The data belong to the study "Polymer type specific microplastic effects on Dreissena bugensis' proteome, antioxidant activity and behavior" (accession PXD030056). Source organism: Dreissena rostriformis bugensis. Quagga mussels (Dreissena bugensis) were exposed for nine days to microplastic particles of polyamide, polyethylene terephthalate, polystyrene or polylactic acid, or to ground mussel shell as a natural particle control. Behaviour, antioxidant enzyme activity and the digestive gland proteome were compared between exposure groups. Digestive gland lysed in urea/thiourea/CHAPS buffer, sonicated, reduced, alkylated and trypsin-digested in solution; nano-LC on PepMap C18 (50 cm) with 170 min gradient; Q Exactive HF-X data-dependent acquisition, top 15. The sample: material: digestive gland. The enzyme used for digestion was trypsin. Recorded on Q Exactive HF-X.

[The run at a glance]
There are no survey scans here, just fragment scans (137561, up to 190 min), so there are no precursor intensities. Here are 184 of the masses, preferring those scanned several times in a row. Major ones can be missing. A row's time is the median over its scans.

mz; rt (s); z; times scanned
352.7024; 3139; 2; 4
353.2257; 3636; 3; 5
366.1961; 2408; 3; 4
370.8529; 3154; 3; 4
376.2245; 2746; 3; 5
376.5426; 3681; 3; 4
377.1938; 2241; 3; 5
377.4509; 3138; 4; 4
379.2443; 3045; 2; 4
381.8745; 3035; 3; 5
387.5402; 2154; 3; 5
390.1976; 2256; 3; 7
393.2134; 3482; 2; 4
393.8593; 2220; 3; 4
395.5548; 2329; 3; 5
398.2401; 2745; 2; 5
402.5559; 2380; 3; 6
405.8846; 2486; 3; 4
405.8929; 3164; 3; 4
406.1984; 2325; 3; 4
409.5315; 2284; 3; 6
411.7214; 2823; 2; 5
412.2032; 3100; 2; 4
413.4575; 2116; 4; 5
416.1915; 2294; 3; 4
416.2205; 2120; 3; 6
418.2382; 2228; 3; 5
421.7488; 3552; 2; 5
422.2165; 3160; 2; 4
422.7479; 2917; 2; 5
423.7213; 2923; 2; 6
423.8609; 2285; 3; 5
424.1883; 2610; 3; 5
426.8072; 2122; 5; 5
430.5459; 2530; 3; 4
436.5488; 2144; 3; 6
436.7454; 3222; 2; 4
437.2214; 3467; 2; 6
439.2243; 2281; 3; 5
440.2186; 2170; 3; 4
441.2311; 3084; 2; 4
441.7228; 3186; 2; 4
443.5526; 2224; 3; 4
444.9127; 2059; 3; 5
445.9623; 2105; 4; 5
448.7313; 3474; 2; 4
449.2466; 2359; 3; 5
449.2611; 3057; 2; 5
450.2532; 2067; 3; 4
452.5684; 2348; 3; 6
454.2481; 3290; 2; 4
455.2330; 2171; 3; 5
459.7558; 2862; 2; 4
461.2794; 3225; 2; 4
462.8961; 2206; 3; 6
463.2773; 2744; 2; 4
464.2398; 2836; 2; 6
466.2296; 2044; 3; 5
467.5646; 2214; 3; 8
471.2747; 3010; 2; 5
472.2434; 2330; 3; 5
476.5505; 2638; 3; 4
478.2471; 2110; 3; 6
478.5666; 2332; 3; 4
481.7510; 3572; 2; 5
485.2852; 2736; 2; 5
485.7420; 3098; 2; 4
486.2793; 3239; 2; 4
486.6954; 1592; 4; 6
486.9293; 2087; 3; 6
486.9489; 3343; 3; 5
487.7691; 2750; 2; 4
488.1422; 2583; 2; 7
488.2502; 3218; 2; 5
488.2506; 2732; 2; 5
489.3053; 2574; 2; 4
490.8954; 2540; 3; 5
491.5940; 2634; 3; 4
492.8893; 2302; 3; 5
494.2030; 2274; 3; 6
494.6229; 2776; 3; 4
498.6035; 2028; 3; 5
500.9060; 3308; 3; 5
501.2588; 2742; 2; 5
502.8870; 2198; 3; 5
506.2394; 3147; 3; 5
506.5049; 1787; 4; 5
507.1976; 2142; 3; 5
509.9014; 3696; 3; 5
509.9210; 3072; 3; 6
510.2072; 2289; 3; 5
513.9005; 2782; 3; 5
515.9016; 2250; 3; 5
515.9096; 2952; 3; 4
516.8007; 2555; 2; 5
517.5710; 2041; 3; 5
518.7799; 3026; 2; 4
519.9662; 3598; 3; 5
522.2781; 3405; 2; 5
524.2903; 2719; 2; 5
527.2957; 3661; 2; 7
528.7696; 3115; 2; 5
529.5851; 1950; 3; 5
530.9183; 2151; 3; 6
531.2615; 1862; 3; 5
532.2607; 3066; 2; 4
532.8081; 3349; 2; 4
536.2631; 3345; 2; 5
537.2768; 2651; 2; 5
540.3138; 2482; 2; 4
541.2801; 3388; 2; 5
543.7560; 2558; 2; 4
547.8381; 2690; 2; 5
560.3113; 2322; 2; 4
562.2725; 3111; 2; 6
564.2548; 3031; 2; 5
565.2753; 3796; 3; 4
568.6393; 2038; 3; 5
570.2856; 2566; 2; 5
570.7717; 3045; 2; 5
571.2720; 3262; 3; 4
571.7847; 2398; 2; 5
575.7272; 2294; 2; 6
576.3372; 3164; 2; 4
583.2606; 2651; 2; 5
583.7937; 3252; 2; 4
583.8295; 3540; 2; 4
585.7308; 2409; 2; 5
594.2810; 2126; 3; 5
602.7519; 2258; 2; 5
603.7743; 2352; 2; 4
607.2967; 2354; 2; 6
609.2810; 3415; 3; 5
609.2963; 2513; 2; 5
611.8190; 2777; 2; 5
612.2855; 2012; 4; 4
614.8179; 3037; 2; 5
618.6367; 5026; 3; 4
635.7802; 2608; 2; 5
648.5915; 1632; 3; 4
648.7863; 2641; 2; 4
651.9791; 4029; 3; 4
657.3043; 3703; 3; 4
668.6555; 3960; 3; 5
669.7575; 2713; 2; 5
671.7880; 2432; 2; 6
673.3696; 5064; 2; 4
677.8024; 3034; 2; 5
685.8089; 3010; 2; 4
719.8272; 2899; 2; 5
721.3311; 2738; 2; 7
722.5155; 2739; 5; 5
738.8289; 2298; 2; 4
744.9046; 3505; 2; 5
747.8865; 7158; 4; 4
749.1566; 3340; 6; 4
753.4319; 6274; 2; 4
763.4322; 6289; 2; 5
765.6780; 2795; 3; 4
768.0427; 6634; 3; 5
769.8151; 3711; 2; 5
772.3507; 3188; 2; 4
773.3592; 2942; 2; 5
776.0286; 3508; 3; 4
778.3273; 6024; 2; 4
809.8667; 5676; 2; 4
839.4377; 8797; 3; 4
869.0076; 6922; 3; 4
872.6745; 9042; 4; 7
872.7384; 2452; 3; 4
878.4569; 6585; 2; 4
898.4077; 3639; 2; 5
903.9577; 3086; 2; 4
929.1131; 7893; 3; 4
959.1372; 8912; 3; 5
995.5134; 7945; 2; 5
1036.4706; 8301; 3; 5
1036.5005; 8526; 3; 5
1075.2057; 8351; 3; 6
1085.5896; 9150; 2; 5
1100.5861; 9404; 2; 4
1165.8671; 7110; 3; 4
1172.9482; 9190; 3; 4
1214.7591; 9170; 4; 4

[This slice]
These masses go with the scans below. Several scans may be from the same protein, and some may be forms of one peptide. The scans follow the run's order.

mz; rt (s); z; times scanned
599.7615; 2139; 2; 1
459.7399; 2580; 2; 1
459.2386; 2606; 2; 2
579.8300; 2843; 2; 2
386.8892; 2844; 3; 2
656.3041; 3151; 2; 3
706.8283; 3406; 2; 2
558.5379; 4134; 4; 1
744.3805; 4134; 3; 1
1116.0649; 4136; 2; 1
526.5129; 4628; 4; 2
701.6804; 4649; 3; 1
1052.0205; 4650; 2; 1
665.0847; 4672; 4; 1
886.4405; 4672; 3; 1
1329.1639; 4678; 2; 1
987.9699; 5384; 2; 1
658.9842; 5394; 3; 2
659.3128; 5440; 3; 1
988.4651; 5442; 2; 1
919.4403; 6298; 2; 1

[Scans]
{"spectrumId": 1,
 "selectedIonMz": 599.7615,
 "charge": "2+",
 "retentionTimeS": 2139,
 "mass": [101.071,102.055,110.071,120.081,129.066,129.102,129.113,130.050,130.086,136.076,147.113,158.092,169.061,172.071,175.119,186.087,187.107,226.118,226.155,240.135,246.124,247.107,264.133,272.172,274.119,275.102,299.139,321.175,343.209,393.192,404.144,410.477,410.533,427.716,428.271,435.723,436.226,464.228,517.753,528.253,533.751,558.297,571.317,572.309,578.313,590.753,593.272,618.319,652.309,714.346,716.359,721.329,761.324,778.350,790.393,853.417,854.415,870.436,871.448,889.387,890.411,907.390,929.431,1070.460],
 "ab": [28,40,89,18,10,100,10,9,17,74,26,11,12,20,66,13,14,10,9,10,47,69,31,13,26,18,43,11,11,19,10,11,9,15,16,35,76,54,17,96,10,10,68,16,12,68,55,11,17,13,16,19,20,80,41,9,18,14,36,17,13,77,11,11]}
Ion assignments:
  101.071 a_1
  102.055 imm E
  129.113 imm R
  136.076 imm Y
  158.092 y_1-17
  175.119 y_1
  264.133 a_2
  274.119 b_2-18
  275.102 b_2-17
  393.192 y_3
  404.144 b_3-17
  464.228 y_4
  590.753 p-18^2
  593.272 y_5
  721.329 y_6
  761.324 y_7-17
  778.350 y_7
  889.387 y_8-18
  907.390 y_8
  1070.460 y_9
Rank 1: QYEGQEASMR
Reliability: 99%
Runners-up: none
From: Paramyosin (DPMN_112278, A0A9D4QQI0, Dreissena polymorpha)

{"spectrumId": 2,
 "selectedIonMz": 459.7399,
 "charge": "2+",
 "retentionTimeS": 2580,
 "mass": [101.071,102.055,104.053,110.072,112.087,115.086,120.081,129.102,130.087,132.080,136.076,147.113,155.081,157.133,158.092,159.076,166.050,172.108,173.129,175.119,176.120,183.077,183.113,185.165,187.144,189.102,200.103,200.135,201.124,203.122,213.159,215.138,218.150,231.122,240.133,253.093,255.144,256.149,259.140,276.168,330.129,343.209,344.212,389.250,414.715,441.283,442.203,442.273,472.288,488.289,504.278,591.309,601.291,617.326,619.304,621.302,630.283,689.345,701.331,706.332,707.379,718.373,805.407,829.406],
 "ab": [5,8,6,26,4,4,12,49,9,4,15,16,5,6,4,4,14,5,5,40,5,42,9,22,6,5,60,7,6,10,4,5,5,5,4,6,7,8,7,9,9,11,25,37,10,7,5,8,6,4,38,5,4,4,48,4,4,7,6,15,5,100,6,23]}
Ion assignments:
  101.071 imm Q
  112.087 imm R-17
  158.092 y_1-17
  172.108 a_2
  175.119 y_1
  176.120 y_1+i
  183.077 b_2-17
  187.144 LT-28 internal
  200.103 b_2
  215.138 LT internal
  259.140 y_2-17
  276.168 y_2
  330.129 VDD internal
  389.250 y_3
  414.715 y_7-18^2
  504.278 y_4
  601.291 y_5-18
  619.304 y_5
  718.373 y_6
  829.406 y_7-17
Rank 1: AQVDDLTR at M+1
Reliability: 99%
Runners-up: none
From: Paramyosin (DPMN_112278, A0A9D4QQI0, Dreissena polymorpha)

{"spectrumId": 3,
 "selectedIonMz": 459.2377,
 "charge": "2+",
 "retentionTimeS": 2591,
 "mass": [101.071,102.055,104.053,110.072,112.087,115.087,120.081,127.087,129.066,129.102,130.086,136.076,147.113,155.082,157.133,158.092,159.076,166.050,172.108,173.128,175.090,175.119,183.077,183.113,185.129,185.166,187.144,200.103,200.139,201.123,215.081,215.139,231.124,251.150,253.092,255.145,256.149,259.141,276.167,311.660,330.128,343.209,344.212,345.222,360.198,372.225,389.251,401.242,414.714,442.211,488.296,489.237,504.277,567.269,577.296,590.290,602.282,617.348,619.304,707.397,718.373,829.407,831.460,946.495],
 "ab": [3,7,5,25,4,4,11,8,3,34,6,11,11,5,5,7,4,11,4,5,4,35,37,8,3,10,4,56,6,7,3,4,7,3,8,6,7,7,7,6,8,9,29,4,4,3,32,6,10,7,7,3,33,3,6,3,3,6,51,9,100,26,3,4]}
Ion assignments:
  101.071 imm Q
  112.087 imm R-17
  158.092 y_1-17
  172.108 a_2
  175.119 y_1
  183.077 b_2-17
  187.144 LT-28 internal
  200.103 b_2
  215.139 LT internal
  259.141 y_2-17
  276.167 y_2
  330.128 VDD internal
  372.225 y_3-17
  389.251 y_3
  414.714 y_7-18^2
  504.277 y_4
  602.282 y_5-17
  619.304 y_5
  718.373 y_6
  829.407 y_7-17
Rank 1: AQVDDLTR
Reliability: 99%
Runners-up: none
From: Paramyosin (DPMN_112278, A0A9D4QQI0, Dreissena polymorpha)

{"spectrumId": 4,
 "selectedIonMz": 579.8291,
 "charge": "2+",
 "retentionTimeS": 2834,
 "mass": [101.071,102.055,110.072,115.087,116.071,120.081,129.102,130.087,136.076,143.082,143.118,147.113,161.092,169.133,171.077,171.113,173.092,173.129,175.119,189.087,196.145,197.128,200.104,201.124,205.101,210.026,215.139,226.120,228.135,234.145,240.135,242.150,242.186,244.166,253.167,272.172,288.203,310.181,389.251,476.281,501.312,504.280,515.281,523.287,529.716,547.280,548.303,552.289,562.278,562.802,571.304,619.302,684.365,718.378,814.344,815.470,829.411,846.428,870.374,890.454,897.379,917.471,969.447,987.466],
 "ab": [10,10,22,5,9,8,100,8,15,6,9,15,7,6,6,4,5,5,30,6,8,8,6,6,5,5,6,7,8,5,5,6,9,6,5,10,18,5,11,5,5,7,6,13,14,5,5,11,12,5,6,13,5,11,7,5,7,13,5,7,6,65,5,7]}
Against scan 3, the neutral mass is about 241.18 Da heavier. Shared peaks include scan 3's y_1, y_3, y_4, y_5 and y_6.
Ion assignments:
  101.071 imm Q
  175.119 y_1
  242.186 b_2
  389.251 y_3
  504.280 y_4
  523.287 y_9^2
  619.302 y_5
  718.378 y_6
  829.411 y_7-17
  846.428 y_7
  917.471 y_8
Rank 1: LKAQVDDLTR
Reliability: 99%
Runners-up: none
From: Paramyosin (DPMN_112278, A0A9D4QQI0, Dreissena polymorpha)

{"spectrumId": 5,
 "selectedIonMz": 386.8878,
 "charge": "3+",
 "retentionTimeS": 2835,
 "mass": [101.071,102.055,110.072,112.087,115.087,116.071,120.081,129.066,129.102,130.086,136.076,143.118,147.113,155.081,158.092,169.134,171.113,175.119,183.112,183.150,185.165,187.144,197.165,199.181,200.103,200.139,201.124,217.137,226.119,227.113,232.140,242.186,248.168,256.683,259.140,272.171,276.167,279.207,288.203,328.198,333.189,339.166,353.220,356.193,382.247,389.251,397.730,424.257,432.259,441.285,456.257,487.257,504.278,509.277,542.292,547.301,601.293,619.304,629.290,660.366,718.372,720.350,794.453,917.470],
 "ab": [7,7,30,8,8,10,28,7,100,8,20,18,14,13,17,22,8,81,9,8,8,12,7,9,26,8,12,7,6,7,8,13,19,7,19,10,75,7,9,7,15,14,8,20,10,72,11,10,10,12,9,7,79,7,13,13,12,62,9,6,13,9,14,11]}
The same neutral mass as scan 4, in a different charge state and at about the same time. Shared peaks include that scan's b_2, y_1, y_3, y_4, y_5, y_6 and y_8.
Ion assignments:
  101.071 imm Q
  112.087 imm R-17
  158.092 y_1-17
  175.119 y_1
  200.103 AQ internal
  200.139 KA internal
  242.186 b_2
  259.140 y_2-17
  276.167 y_2
  328.198 KAQ internal
  389.251 y_3
  424.257 b_4-17
  441.285 b_4
  487.257 y_4-17
  504.278 y_4
  601.293 y_5-18
  619.304 y_5
  718.372 y_6
  917.470 y_8
Rank 1: LKAQVDDLTR
Reliability: 98%
Runners-up: none
From: Paramyosin (DPMN_112278, A0A9D4QQI0, Dreissena polymorpha)

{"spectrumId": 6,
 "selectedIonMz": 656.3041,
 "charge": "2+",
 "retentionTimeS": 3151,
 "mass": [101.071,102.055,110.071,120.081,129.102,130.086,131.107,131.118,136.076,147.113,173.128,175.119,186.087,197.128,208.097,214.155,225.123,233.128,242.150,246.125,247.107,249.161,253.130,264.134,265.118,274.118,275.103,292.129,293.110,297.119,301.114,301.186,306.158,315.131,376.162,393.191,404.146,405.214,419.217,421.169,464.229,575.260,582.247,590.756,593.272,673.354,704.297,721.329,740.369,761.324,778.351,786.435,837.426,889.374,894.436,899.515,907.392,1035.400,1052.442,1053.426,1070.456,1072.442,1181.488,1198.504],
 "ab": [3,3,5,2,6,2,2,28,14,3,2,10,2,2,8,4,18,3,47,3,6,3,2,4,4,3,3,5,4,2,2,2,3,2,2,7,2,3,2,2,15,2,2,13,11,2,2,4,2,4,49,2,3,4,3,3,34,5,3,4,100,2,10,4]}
Against scan 1, this peptide measures about 113.09 Da heavier. Shared peaks include scan 1's y_1, y_3, y_4, y_5, y_6, y_7, y_8 and y_9.
Ion assignments:
  101.071 imm Q
  102.055 imm E
  136.076 imm Y
  175.119 y_1
  186.087 GQ internal
  214.155 a_2
  225.123 b_2-17
  242.150 b_2
  264.134 QY-28 internal
  292.129 QY internal
  297.119 EGQ-18 internal
  306.158 y_2
  315.131 EGQ internal
  376.162 y_3-17
  393.191 y_3
  405.214 b_3
  421.169 QYE internal
  464.229 y_4
  575.260 y_5-18
  590.756 y_10-18^2
  593.272 y_5
  704.297 y_6-17
  721.329 y_6
  761.324 y_7-17
  778.351 y_7
  907.392 y_8
  1052.442 y_9-18
  1053.426 y_9-17
  1070.456 y_9
  1181.488 y_10-17
Rank 1: IQYEGQEASMR
Reliability: 99%
Runners-up: none
From: Paramyosin (DPMN_112278, A0A9D4QQI0, Dreissena polymorpha)

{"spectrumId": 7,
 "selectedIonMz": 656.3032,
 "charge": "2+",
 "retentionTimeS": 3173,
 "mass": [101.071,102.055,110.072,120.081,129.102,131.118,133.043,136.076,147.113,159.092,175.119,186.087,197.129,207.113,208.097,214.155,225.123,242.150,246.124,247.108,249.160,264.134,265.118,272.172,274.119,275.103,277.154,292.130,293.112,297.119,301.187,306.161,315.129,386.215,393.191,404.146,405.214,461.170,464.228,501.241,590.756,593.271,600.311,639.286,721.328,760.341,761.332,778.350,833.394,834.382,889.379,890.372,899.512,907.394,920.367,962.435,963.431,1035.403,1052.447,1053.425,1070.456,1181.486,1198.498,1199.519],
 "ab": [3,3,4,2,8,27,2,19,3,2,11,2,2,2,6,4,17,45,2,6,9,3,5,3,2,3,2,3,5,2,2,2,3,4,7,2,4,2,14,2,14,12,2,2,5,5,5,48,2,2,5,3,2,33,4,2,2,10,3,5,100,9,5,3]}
Same precursor as scan 6 and at about the same time. Shared peaks include scan 6's y_2, y_3, y_4, y_5, y_6, y_7, y_8 and y_9.
Ion assignments:
  101.071 imm Q
  102.055 imm E
  136.076 imm Y
  175.119 y_1
  186.087 GQ internal
  214.155 a_2
  225.123 b_2-17
  242.150 b_2
  264.134 QY-28 internal
  265.118 YE-28 internal
  275.103 YE-18 internal
  292.130 QY internal
  293.112 YE internal
  297.119 EGQ-18 internal
  306.161 y_2
  315.129 EGQ internal
  393.191 y_3
  405.214 b_3
  464.228 y_4
  590.756 y_10-18^2
  593.271 y_5
  721.328 y_6
  760.341 y_7-18
  761.332 y_7-17
  778.350 y_7
  889.379 y_8-18
  890.372 y_8-17
  907.394 y_8
  1052.447 y_9-18
  1053.425 y_9-17
  1070.456 y_9
  1181.486 y_10-17
Rank 1: IQYEGQEASMR
Reliability: 99%
Runners-up: none
From: Paramyosin (DPMN_112278, A0A9D4QQI0, Dreissena polymorpha)

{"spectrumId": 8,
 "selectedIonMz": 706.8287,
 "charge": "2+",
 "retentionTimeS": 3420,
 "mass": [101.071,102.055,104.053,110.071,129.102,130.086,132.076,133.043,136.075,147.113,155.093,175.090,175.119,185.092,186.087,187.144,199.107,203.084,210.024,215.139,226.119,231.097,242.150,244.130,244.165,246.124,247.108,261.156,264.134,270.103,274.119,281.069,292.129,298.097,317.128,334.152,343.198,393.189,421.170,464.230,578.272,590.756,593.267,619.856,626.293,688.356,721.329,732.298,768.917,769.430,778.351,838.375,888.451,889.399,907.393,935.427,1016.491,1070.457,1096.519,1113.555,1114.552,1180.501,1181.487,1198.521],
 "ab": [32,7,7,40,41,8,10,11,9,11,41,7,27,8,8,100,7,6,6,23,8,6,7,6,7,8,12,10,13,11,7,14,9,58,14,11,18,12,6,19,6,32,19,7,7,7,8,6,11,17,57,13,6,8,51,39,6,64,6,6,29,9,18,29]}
Against scan 6, this peptide measures about 101.05 Da heavier. Recurring here: scan 6's y_1, y_3, y_4, y_5, y_6, y_7, y_8 and y_9. Shifted by that mass: that scan's b_2 to 343.198 (b_3 here).
Ion assignments:
  101.071 imm Q
  102.055 imm E
  104.053 imm M
  136.075 imm Y
  175.119 y_1
  186.087 GQ internal
  187.144 a_2
  215.139 b_2
  242.150 IQ internal
  264.134 QY-28 internal
  292.129 QY internal
  343.198 b_3
  393.189 y_3
  421.170 QYE internal
  464.230 y_4
  590.756 y_10-18^2
  593.267 y_5
  721.329 y_6
  778.351 y_7
  907.393 y_8
  1070.457 y_9
  1180.501 y_10-18
  1181.487 y_10-17
  1198.521 y_10
Rank 1: TIQYEGQEASMR
Reliability: 99%
Runners-up: none
From: Paramyosin (DPMN_112278, A0A9D4QQI0, Dreissena polymorpha)

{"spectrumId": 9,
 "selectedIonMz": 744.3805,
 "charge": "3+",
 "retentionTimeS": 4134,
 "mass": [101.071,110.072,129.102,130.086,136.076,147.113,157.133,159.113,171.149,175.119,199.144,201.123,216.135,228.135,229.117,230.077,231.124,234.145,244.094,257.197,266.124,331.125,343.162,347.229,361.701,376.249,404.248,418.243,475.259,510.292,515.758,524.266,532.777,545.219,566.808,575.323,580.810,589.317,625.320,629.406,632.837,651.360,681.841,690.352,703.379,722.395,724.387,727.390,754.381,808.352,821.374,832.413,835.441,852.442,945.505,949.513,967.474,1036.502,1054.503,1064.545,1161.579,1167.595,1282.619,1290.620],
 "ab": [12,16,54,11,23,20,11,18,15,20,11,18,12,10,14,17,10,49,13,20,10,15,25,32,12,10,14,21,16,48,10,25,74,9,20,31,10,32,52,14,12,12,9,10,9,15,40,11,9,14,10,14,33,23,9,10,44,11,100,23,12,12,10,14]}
Ion assignments:
  101.071 imm Q
  110.072 imm H
  129.102 b_2^2
  130.086 y_1-17
  136.076 imm Y
  147.113 y_1
  201.123 LS internal
  216.135 y_2-18
  228.135 LN internal
  229.117 DL internal
  230.077 ND internal
  234.145 y_2
  244.094 DQ internal
  257.197 b_2
  266.124 HQ internal
  331.125 SDQ internal
  343.162 LND internal
  347.229 y_3
  361.701 b_6^2
  376.249 b_3-18
  418.243 b_7^2
  475.259 b_8^2
  510.292 y_4
  524.266 b_9-17^2
  532.777 b_9^2
  580.810 b_10-17^2
  589.317 b_10^2
  625.320 y_5
  632.837 b_11^2
  651.360 b_5
  681.841 b_12-17^2
  690.352 b_12^2
  722.395 b_6
  724.387 y_6
  754.381 b_13^2
  852.442 y_7
  949.513 b_8
  967.474 y_8
  1036.502 y_9-18
  1054.503 y_9
  1064.545 b_9
  1167.595 y_10
  1282.619 y_11
Rank 1: KKHQEALNDLSDQVDYLSK
Reliability: 99%
Runners-up: none
From: Paramyosin (DPMN_112278, A0A9D4QQI0, Dreissena polymorpha)

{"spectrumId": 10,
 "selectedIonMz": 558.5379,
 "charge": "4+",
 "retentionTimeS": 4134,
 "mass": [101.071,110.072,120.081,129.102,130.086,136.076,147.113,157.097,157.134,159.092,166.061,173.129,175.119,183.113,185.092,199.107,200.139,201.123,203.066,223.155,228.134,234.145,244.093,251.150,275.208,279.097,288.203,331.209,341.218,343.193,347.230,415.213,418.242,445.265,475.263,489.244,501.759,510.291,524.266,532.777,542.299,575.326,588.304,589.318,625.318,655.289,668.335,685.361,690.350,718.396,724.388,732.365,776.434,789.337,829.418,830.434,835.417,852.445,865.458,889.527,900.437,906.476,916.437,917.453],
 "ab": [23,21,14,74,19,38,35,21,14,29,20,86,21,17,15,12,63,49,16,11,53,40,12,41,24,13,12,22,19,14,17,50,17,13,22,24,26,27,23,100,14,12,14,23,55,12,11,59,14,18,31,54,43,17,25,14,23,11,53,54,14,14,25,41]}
Same neutral mass as scan 9, at another charge and at about the same time. The peaks in common include that scan's b_12^2, y_1, y_2, y_3, y_4, y_5, y_6 and y_7.
Ion assignments:
  101.071 imm Q
  110.072 imm H
  129.102 b_2^2
  130.086 y_1-17
  136.076 imm Y
  147.113 y_1
  234.145 y_2
  347.230 y_3
  418.242 b_7^2
  475.263 b_8^2
  510.291 y_4
  524.266 b_9-17^2
  532.777 b_9^2
  589.318 b_10^2
  625.318 y_5
  690.350 b_12^2
  724.388 y_6
  835.417 y_7-17
  852.445 y_7
Rank 1: KKHQEALNDLSDQVDYLSK
Reliability: 99%
Runners-up: none
From: Paramyosin (DPMN_112278, A0A9D4QQI0, Dreissena polymorpha)

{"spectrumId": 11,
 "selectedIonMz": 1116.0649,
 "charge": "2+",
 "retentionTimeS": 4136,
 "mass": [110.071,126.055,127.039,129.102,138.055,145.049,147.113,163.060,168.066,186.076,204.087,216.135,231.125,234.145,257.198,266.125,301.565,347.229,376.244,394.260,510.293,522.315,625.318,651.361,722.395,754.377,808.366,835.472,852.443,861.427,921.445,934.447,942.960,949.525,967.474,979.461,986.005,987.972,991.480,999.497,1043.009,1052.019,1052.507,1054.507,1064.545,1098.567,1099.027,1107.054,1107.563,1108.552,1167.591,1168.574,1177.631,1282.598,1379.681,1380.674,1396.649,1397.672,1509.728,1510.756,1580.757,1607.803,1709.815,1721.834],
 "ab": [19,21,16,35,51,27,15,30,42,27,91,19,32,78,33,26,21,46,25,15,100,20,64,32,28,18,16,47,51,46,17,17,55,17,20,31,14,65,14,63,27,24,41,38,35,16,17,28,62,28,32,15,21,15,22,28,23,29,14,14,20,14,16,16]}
The same neutral mass as scan 9, at another charge and at about the same time. Shared peaks include that scan's y_3, y_4, y_5, y_7, y_8, y_9, y_10 and y_11.
Ion assignments:
  110.071 imm H
  129.102 y_1-18
  147.113 y_1
  216.135 y_2-18
  234.145 y_2
  257.198 b_2
  266.125 HQ internal
  347.229 y_3
  376.244 b_3-18
  394.260 b_3
  510.293 y_4
  522.315 b_4
  625.318 y_5
  651.361 b_5
  722.395 b_6
  754.377 b_13^2
  835.472 b_7
  852.443 y_7
  861.427 b_15^2
  934.447 b_16-17^2
  942.960 b_16^2
  949.525 b_8
  967.474 y_8
  979.461 y_17-17^2
  987.972 y_17^2
  999.497 b_17^2
  1043.009 b_18^2
  1052.019 y_18^2
  1054.507 y_9
  1064.545 b_9
  1107.054 p-18^2
  1107.563 p-17^2
  1167.591 y_10
  1177.631 b_10
  1282.598 y_11
  1379.681 b_12
  1380.674 b_12+i
  1396.649 y_12
  1509.728 y_13
  1580.757 y_14
  1709.815 y_15
  1721.834 b_15
Rank 1: KKHQEALNDLSDQVDYLSK
Reliability: 99%
Runners-up: none
From: Paramyosin (DPMN_112278, A0A9D4QQI0, Dreissena polymorpha)

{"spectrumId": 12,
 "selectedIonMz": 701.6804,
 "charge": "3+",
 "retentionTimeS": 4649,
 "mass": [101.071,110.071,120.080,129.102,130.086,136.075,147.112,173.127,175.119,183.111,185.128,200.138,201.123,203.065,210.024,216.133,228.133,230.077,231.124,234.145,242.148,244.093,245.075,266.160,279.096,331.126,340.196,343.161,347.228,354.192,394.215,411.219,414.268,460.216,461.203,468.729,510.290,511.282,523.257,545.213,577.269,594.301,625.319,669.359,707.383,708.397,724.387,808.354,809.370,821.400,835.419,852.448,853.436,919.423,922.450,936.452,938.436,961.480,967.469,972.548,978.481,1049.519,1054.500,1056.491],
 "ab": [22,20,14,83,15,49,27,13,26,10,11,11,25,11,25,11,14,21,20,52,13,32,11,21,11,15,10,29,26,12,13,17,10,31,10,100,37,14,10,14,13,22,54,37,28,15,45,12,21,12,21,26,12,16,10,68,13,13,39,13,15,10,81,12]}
Relative to scan 11, the neutral mass is about 128.10 Da lighter. The peaks in common include scan 11's y_1, y_2, y_3, y_4, y_5, y_7, y_8 and y_9. Moved by the same mass: scan 11's b_3 to 266.160 (b_2 here), b_4 to 394.215 (b_3 here), b_5 to 523.257 (b_4 here), b_6 to 594.301 (b_5 here), b_7 to 707.383 (b_6 here).
Ion assignments:
  101.071 imm Q
  110.071 imm H
  129.102 y_1-18
  130.086 y_1-17
  136.075 imm Y
  147.112 y_1
  173.127 LS-28 internal
  183.111 LS-18 internal
  185.128 AL internal
  200.138 LN-28 internal
  201.123 LS internal
  203.065 SD internal
  216.133 y_2-18
  228.133 LN internal
  230.077 ND internal
  234.145 y_2
  244.093 DQ internal
  266.160 b_2
  279.096 DY internal
  331.126 SDQ internal
  343.161 LND internal
  347.228 y_3
  354.192 b_6^2
  394.215 b_3
  411.219 b_7^2
  460.216 b_8-17^2
  468.729 b_8^2
  510.290 y_4
  523.257 b_4
  577.269 b_5-17
  594.301 b_5
  625.319 y_5
  707.383 b_6
  724.387 y_6
  835.419 y_7-17
  852.448 y_7
  919.423 b_8-17
  936.452 b_8
  967.469 y_8
  1049.519 b_9
  1054.500 y_9
Rank 1: KHQEALNDLSDQVDYLSK
Reliability: 99%
Runners-up: none
From: Paramyosin (DPMN_112278, A0A9D4QQI0, Dreissena polymorpha)

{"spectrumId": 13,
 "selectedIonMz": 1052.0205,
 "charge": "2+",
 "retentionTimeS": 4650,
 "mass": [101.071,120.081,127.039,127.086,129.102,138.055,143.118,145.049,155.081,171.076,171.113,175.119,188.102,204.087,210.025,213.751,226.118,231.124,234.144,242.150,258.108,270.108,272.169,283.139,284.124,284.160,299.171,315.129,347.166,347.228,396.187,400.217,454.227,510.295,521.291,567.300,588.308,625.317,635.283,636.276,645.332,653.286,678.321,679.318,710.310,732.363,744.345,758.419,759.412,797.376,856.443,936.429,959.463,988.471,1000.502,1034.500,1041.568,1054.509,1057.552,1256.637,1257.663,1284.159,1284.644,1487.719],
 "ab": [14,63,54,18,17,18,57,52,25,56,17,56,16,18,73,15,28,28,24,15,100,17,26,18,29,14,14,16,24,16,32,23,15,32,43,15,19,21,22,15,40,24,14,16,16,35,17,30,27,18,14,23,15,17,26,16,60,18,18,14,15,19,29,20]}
The same neutral mass as scan 12, in a different charge state and at about the same time. The peaks in common include scan 12's y_2, y_3, y_4, y_5 and y_9.
Ion assignments:
  101.071 imm Q
  129.102 y_1-18
  234.144 y_2
  347.228 y_3
  510.295 y_4
  625.317 y_5
  797.376 b_14^2
  1054.509 y_9
Rank 1: KHQEALNDLSDQVDYLSK
Reliability: 90%
Runners-up: none
From: Paramyosin (DPMN_112278, A0A9D4QQI0, Dreissena polymorpha)

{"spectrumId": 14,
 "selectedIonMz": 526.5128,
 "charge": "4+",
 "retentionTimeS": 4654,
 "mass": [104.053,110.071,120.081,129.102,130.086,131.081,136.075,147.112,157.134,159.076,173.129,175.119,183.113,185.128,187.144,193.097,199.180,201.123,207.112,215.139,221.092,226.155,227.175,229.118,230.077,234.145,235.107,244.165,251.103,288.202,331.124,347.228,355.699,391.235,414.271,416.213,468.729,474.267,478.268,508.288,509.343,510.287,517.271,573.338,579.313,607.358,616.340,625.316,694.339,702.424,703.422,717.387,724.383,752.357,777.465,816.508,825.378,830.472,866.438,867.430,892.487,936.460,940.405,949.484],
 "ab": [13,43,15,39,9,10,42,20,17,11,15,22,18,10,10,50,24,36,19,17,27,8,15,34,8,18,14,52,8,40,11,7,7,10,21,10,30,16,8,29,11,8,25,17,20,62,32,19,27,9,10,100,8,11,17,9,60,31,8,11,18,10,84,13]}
The same neutral mass as scan 12, in a different charge state and at about the same time. Shared peaks include scan 12's b_8, b_8^2, y_1, y_2, y_3, y_4, y_5 and y_6.
Ion assignments:
  110.071 imm H
  129.102 y_1-18
  130.086 y_1-17
  136.075 imm Y
  147.112 y_1
  234.145 y_2
  347.228 y_3
  468.729 b_8^2
  510.287 y_4
  625.316 y_5
  724.383 y_6
  936.460 b_8
Rank 1: KHQEALNDLSDQVDYLSK
Reliability: 90%
Runners-up: none
From: Paramyosin (DPMN_112278, A0A9D4QQI0, Dreissena polymorpha)
Apparently also in the isolation window: IDMDSTFPK (2+, m/z 527.25): b_2 229.118, y_2 244.165, y_3 391.235, y_5 579.313, y_6 694.339, y_7 825.378, y_8 940.405

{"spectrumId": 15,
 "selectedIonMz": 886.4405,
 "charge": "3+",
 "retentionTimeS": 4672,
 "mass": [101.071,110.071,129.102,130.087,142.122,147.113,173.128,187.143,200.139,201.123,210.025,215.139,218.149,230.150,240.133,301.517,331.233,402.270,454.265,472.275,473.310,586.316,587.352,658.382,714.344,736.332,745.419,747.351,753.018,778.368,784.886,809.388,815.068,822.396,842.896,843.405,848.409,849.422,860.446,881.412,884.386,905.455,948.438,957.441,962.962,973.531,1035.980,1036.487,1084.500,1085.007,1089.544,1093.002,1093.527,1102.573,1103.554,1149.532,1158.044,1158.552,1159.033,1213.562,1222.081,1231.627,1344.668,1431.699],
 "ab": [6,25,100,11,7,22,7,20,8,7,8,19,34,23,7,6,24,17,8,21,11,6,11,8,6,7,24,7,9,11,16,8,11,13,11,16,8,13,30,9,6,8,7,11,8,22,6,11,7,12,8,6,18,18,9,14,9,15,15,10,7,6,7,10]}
Ion assignments:
  101.071 imm Q
  110.071 imm H
  129.102 y_1-18
  130.087 y_1-17
  147.113 y_1
  187.143 a_2
  200.139 y_2-18
  201.123 y_2-17
  215.139 b_2
  218.149 y_2
  230.150 TK internal
  331.233 y_3
  402.270 y_4
  454.265 b_4-18
  472.275 b_4
  473.310 y_5
  586.316 b_5
  587.352 y_6
  658.382 y_7
  714.344 b_12^2
  745.419 y_8
  778.368 b_13^2
  784.886 y_15^2
  815.068 y_22^3
  842.896 b_14^2
  843.405 y_9-17
  848.409 b_7
  860.446 y_9
  905.455 y_17^2
  948.438 b_16-17^2
  962.962 y_18^2
  973.531 y_10
  1035.980 b_18^2
  1036.487 y_19^2
  1084.500 b_19-17^2
  1085.007 y_20-17^2
  1089.544 b_9
  1093.002 b_19^2
  1093.527 y_20^2
  1102.573 y_11
  1149.532 y_21-17^2
  1158.044 y_21^2
  1158.552 y_21^2+i
  1213.562 y_22-17^2
  1222.081 y_22^2
  1344.668 y_13
Rank 1: LTKENFDLQH[Oxidation]ANQELDSANAALAK
Reliability: 60%
Runners-up: none
From: Paramyosin (DPMN_112278, A0A9D4QQI0, Dreissena polymorpha), if the peptide is right

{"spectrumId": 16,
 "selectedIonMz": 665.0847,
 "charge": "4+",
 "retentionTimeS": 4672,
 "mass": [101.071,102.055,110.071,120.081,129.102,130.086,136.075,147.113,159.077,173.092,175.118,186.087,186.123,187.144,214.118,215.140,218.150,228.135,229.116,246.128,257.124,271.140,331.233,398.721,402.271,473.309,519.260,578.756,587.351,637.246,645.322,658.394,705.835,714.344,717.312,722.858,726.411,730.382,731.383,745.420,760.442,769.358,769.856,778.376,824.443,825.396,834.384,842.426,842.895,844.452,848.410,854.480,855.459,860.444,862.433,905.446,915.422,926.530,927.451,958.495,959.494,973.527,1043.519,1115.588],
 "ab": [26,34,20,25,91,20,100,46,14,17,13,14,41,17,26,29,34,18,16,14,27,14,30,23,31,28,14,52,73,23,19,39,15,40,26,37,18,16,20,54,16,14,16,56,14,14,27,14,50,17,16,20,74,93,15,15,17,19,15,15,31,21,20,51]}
Ion assignments:
  101.071 imm Q
  102.055 imm E
  110.071 imm H
  120.081 imm F
  129.102 y_1-18
  130.086 y_1-17
  147.113 y_1
  159.077 SA internal
  186.087 AN internal
  187.144 a_2
  215.140 b_2
  218.150 y_2
  229.116 DL internal
  257.124 ANA internal
  331.233 y_3
  402.271 y_4
  473.309 y_5
  519.260 b_13^3
  587.351 y_6
  658.394 y_7
  705.835 b_12-17^2
  714.344 b_12^2
  745.420 y_8
  769.856 b_13-17^2
  778.376 b_13^2
  834.384 b_14-17^2
  842.426 y_9-18
  842.895 b_14^2
  848.410 b_7
  860.444 y_9
  905.446 y_17^2
  973.527 y_10
Rank 1: LTKENFDLQH[Oxidation]ANQELDSANAALAK
Reliability: 70%
Runners-up: none
From: Paramyosin (DPMN_112278, A0A9D4QQI0, Dreissena polymorpha), if the peptide is right

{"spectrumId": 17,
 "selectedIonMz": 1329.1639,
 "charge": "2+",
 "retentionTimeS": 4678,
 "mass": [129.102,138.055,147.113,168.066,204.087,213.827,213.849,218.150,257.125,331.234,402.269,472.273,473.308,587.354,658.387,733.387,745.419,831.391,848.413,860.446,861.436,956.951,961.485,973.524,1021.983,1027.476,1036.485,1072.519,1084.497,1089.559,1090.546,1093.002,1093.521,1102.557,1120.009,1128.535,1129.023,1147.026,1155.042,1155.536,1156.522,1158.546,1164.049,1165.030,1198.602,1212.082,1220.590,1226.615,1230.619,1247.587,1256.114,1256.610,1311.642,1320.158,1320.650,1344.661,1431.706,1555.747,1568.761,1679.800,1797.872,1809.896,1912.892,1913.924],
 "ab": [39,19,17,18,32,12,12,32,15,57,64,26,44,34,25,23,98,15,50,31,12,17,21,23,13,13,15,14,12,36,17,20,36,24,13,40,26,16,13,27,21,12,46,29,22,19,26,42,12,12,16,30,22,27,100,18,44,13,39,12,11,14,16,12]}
Ion assignments: none made
Rank 1: unidentified

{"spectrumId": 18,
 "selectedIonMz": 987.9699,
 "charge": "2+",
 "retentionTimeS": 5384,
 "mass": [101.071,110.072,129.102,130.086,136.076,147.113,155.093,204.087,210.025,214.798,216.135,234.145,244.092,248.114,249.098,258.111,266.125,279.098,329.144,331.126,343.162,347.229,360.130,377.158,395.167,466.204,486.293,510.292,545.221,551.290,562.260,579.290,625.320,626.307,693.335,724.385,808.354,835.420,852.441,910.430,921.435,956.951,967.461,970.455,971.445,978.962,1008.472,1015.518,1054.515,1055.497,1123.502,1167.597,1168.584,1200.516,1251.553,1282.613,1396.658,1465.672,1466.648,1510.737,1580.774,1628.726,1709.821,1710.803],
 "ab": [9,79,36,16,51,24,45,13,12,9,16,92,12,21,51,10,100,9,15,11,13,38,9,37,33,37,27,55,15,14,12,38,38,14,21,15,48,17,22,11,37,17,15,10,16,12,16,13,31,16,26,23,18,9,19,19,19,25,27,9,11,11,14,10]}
Relative to scan 12, the neutral mass is about 128.09 Da lighter. Shared peaks include scan 12's y_2, y_3, y_4, y_5, y_6, y_7, y_8 and y_9. Moved by the same mass: that scan's b_3 to 266.125 (b_2 here), b_4 to 395.167 (b_3 here), b_5 to 466.204 (b_4 here), b_6 to 579.290 (b_5 here), b_8 to 808.354 (b_7 here).
Ion assignments:
  101.071 imm Q
  110.072 imm H
  129.102 y_1-18
  130.086 y_1-17
  136.076 imm Y
  147.113 y_1
  216.135 y_2-18
  234.145 y_2
  244.092 DQ internal
  248.114 b_2-18
  249.098 b_2-17
  258.111 QE internal
  266.125 b_2
  279.098 DY internal
  329.144 QEA internal
  331.126 SDQ internal
  343.162 LND internal
  347.229 y_3
  377.158 b_3-18
  395.167 b_3
  466.204 b_4
  510.292 y_4
  551.290 a_5
  562.260 b_10^2
  579.290 b_5
  625.320 y_5
  693.335 b_6
  724.385 y_6
  808.354 b_7
  835.420 y_7-17
  852.441 y_7
  910.430 y_16-18^2
  921.435 b_8
  967.461 y_8
  978.962 p-18^2
  1008.472 b_9
  1054.515 y_9
  1123.502 b_10
  1167.597 y_10
  1251.553 b_11
  1282.613 y_11
  1396.658 y_12
  1465.672 b_13
  1580.774 y_14
  1628.726 b_14
  1709.821 y_15
Rank 1: HQEALNDLSDQVDYLSK
Reliability: 99%
Runners-up: none
From: Paramyosin (DPMN_112278, A0A9D4QQI0, Dreissena polymorpha)

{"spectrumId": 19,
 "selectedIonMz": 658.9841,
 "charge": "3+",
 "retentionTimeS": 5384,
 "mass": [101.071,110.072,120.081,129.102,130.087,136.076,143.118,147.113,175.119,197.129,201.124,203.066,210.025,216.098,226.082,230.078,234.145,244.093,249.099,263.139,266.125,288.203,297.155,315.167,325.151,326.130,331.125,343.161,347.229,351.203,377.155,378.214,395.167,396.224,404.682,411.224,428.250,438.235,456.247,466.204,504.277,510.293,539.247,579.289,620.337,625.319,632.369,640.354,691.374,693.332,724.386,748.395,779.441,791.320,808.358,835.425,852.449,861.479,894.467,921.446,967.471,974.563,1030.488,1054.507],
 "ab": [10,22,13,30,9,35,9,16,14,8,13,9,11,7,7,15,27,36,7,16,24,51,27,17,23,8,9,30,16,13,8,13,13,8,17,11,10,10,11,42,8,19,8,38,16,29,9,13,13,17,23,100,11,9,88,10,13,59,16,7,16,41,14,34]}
The same neutral mass as scan 18, in a different charge state and at about the same time. Shared peaks include scan 18's y_2, y_3, y_4, y_5, y_6, y_7, y_8 and y_9.
Ion assignments:
  101.071 imm Q
  110.072 imm H
  129.102 y_1-18
  130.087 y_1-17
  136.076 imm Y
  147.113 y_1
  201.124 LS internal
  203.066 SD internal
  230.078 ND internal
  234.145 y_2
  249.099 b_2-17
  266.125 b_2
  331.125 SDQ internal
  347.229 y_3
  377.155 b_3-18
  395.167 b_3
  404.682 b_7^2
  466.204 b_4
  510.293 y_4
  579.289 b_5
  625.319 y_5
  693.332 b_6
  724.386 y_6
  808.358 b_7
  835.425 y_7-17
  852.449 y_7
  921.446 b_8
  967.471 y_8
  1054.507 y_9
Rank 1: HQEALNDLSDQVDYLSK
Reliability: 99%
Runners-up: none
From: Paramyosin (DPMN_112278, A0A9D4QQI0, Dreissena polymorpha)
Apparently also in the isolation window: EGGVLLGASSLTGR (2+, m/z 658.86): y_1 175.119, b_3 244.093, b_4 343.161, b_5 456.247, y_6 620.337, y_7 691.374, y_8 748.395, y_9 861.479, y_10 974.563

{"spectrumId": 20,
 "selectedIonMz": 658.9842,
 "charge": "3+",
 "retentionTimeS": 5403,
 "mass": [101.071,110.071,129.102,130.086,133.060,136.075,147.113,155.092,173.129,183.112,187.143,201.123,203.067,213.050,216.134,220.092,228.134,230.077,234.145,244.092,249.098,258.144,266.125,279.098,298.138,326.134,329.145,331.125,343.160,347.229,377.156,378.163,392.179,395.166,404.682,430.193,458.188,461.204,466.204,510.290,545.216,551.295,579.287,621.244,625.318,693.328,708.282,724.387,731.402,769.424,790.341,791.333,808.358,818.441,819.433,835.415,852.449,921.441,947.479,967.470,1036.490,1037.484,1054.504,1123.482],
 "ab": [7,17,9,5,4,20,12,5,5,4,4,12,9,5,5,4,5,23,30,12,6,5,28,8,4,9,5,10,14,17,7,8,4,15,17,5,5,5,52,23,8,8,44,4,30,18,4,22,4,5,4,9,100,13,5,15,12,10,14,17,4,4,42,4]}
The same precursor as scan 19 and at about the same time. Recurring here: scan 19's y_2, y_3, y_4, y_5, y_6, y_7, y_8 and y_9.
Ion assignments:
  101.071 imm Q
  110.071 imm H
  129.102 y_1-18
  130.086 y_1-17
  136.075 imm Y
  147.113 y_1
  173.129 LS-28 internal
  183.112 LS-18 internal
  201.123 LS internal
  203.067 SD internal
  216.134 y_2-18
  228.134 LN internal
  230.077 ND internal
  234.145 y_2
  244.092 DQ internal
  249.098 b_2-17
  266.125 b_2
  279.098 DY internal
  329.145 QEA internal
  331.125 SDQ internal
  343.160 LND internal
  347.229 y_3
  377.156 b_3-18
  378.163 VDY internal
  392.179 DYL internal
  395.166 b_3
  404.682 b_7^2
  430.193 NDLS internal
  458.188 DQVD internal
  466.204 b_4
  510.290 y_4
  551.295 a_5
  579.287 b_5
  625.318 y_5
  693.328 b_6
  724.387 y_6
  790.341 b_7-18
  791.333 b_7-17
  808.358 b_7
  835.415 y_7-17
  852.449 y_7
  921.441 b_8
  967.470 y_8
  1036.490 y_9-18
  1037.484 y_9-17
  1054.504 y_9
Rank 1: HQEALNDLSDQVDYLSK
Reliability: 99%
Runners-up: none
From: Paramyosin (DPMN_112278, A0A9D4QQI0, Dreissena polymorpha)

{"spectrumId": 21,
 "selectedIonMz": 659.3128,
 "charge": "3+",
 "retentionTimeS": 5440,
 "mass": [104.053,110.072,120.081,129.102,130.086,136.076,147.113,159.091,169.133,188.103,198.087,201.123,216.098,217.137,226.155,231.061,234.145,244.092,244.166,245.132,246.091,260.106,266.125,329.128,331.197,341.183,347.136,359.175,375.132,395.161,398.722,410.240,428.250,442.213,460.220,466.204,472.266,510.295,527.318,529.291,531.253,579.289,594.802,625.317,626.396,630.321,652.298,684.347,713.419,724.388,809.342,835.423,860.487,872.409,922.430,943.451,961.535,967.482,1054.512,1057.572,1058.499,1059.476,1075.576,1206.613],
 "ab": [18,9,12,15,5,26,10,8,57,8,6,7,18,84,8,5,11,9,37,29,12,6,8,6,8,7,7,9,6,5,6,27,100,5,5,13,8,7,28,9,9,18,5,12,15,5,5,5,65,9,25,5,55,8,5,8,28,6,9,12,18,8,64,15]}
Compared with scan 20, this peptide measures about 0.99 Da heavier. Shared peaks include that scan's b_5, y_1, y_2, y_4, y_5, y_6, y_8 and y_9. Shifted by that mass: that scan's b_7 to 809.342, b_8 to 922.430.
Ion assignments:
  110.072 imm H
  129.102 y_1-18
  130.086 y_1-17
  136.076 imm Y
  147.113 y_1
  198.087 b_3^2
  234.145 y_2
  266.125 b_2
  395.161 b_3
  466.204 b_4
  510.295 y_4
  579.289 b_5
  625.317 y_5
  724.388 y_6
  809.342 b_7
  835.423 y_7-17
  922.430 b_8
  967.482 y_8
  1054.512 y_9
Rank 1: HQEALN[Deamidated]DLSDQVDYLSK
Reliability: 95%
Runners-up: none
From: Paramyosin (DPMN_112278, A0A9D4QQI0, Dreissena polymorpha)

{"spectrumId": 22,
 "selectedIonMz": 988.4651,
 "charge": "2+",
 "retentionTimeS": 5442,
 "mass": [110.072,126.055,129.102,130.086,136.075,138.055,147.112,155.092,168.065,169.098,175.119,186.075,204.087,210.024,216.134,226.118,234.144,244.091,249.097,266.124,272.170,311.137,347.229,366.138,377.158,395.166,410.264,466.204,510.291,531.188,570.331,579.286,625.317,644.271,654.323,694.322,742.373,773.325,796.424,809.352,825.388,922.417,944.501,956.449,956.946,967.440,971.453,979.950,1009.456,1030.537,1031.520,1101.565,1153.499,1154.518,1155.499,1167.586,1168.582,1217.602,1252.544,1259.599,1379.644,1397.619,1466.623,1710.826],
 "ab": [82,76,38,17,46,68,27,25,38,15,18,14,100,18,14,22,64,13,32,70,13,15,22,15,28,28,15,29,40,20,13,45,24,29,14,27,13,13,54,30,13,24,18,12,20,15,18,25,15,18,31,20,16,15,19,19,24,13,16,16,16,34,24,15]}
Same neutral mass as scan 21, in a different charge state and at about the same time. Shared peaks include scan 21's b_3, b_4, b_5, b_8, y_1, y_2, y_4 and y_5.
Ion assignments:
  110.072 imm H
  129.102 y_1-18
  130.086 y_1-17
  136.075 imm Y
  147.112 y_1
  216.134 y_2-18
  234.144 y_2
  244.091 DQ internal
  249.097 b_2-17
  266.124 b_2
  347.229 y_3
  377.158 b_3-18
  395.166 b_3
  466.204 b_4
  510.291 y_4
  579.286 b_5
  625.317 y_5
  922.417 b_8
  979.950 p-17^2
  1009.456 b_9
  1167.586 y_10
  1168.582 y_10+i
  1252.544 b_11
  1466.623 b_13
Rank 1: HQEALN[Deamidated]DLSDQVDYLSK
Reliability: 98%
Runners-up: none
From: Paramyosin (DPMN_112278, A0A9D4QQI0, Dreissena polymorpha)

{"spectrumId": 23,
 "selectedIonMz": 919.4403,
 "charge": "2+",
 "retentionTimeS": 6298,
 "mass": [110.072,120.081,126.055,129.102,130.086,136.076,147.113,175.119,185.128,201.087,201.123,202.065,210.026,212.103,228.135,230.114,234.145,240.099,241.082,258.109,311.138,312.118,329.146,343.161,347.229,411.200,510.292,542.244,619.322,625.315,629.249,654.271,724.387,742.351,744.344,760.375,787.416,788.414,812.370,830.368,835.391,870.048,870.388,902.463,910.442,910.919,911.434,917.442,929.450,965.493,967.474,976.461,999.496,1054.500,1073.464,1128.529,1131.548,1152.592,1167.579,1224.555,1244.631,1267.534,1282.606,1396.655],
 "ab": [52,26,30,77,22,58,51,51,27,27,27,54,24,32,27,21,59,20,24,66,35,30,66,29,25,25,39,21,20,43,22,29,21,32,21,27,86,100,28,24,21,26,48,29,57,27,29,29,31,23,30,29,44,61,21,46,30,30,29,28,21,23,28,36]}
Relative to scan 18, the neutral mass is about 137.06 Da lighter. Shared peaks include scan 18's y_4, y_5, y_6, y_8, y_9, y_10, y_11 and y_12. Moved by the same mass: scan 18's b_3 to 258.109 (b_2 here), b_4 to 329.146 (b_3 here).
Ion assignments:
  129.102 y_1-18
  130.086 y_1-17
  136.076 imm Y
  147.113 y_1
  230.114 a_2
  234.145 y_2
  240.099 b_2-18
  241.082 b_2-17
  258.109 b_2
  311.138 b_3-18
  312.118 b_3-17
  329.146 b_3
  343.161 LND internal
  347.229 y_3
  510.292 y_4
  625.315 y_5
  654.271 b_6-17
  724.387 y_6
  910.442 p-18^2
  967.474 y_8
  1054.500 y_9
  1167.579 y_10
  1282.606 y_11
  1396.655 y_12
Rank 1: QEALNDLSDQVDYLSK
Reliability: 99%
Runners-up: none
From: Paramyosin (DPMN_112278, A0A9D4QQI0, Dreissena polymorpha)

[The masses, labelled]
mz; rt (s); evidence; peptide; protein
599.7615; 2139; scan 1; QYEGQEASMR; Paramyosin (A0A9D4QQI0)
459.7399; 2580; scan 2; AQVDDLTR at M+1; Paramyosin (A0A9D4QQI0)
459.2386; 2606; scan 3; AQVDDLTR; Paramyosin (A0A9D4QQI0)
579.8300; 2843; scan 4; LKAQVDDLTR; Paramyosin (A0A9D4QQI0)
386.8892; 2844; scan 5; LKAQVDDLTR; Paramyosin (A0A9D4QQI0)
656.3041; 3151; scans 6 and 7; IQYEGQEASMR; Paramyosin (A0A9D4QQI0)
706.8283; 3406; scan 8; TIQYEGQEASMR; Paramyosin (A0A9D4QQI0)
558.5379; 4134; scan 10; KKHQEALNDLSDQVDYLSK; Paramyosin (A0A9D4QQI0)
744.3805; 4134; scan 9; KKHQEALNDLSDQVDYLSK; Paramyosin (A0A9D4QQI0)
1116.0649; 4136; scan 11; KKHQEALNDLSDQVDYLSK; Paramyosin (A0A9D4QQI0)
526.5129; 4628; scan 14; KHQEALNDLSDQVDYLSK; Paramyosin (A0A9D4QQI0)
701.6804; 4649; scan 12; KHQEALNDLSDQVDYLSK; Paramyosin (A0A9D4QQI0)
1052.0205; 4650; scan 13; KHQEALNDLSDQVDYLSK; Paramyosin (A0A9D4QQI0)
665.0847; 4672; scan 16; LTKENFDLQH[Oxidation]ANQELDSANAALAK (uncertain); Paramyosin (A0A9D4QQI0), if the peptide is right
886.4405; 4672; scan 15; LTKENFDLQH[Oxidation]ANQELDSANAALAK (uncertain); Paramyosin (A0A9D4QQI0), if the peptide is right
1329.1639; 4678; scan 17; unknown; -
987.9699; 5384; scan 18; HQEALNDLSDQVDYLSK; Paramyosin (A0A9D4QQI0)
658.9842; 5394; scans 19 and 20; HQEALNDLSDQVDYLSK; Paramyosin (A0A9D4QQI0)
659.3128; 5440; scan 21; HQEALN[Deamidated]DLSDQVDYLSK; Paramyosin (A0A9D4QQI0)
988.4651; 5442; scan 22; HQEALN[Deamidated]DLSDQVDYLSK; Paramyosin (A0A9D4QQI0)
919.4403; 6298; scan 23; QEALNDLSDQVDYLSK; Paramyosin (A0A9D4QQI0)

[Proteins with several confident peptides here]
- Scans 1, 2, 3, 4, 5, 6, 7, 8, 9, 10, 11, 12, 13, 14, 18, 19, 20, 21, 22 and 23: 9 peptides of Paramyosin (DPMN_112278, A0A9D4QQI0, Dreissena polymorpha). These scans cover residues 104-134 and 181-190 of its 868 residues. Scans 15 and 16 may belong here too.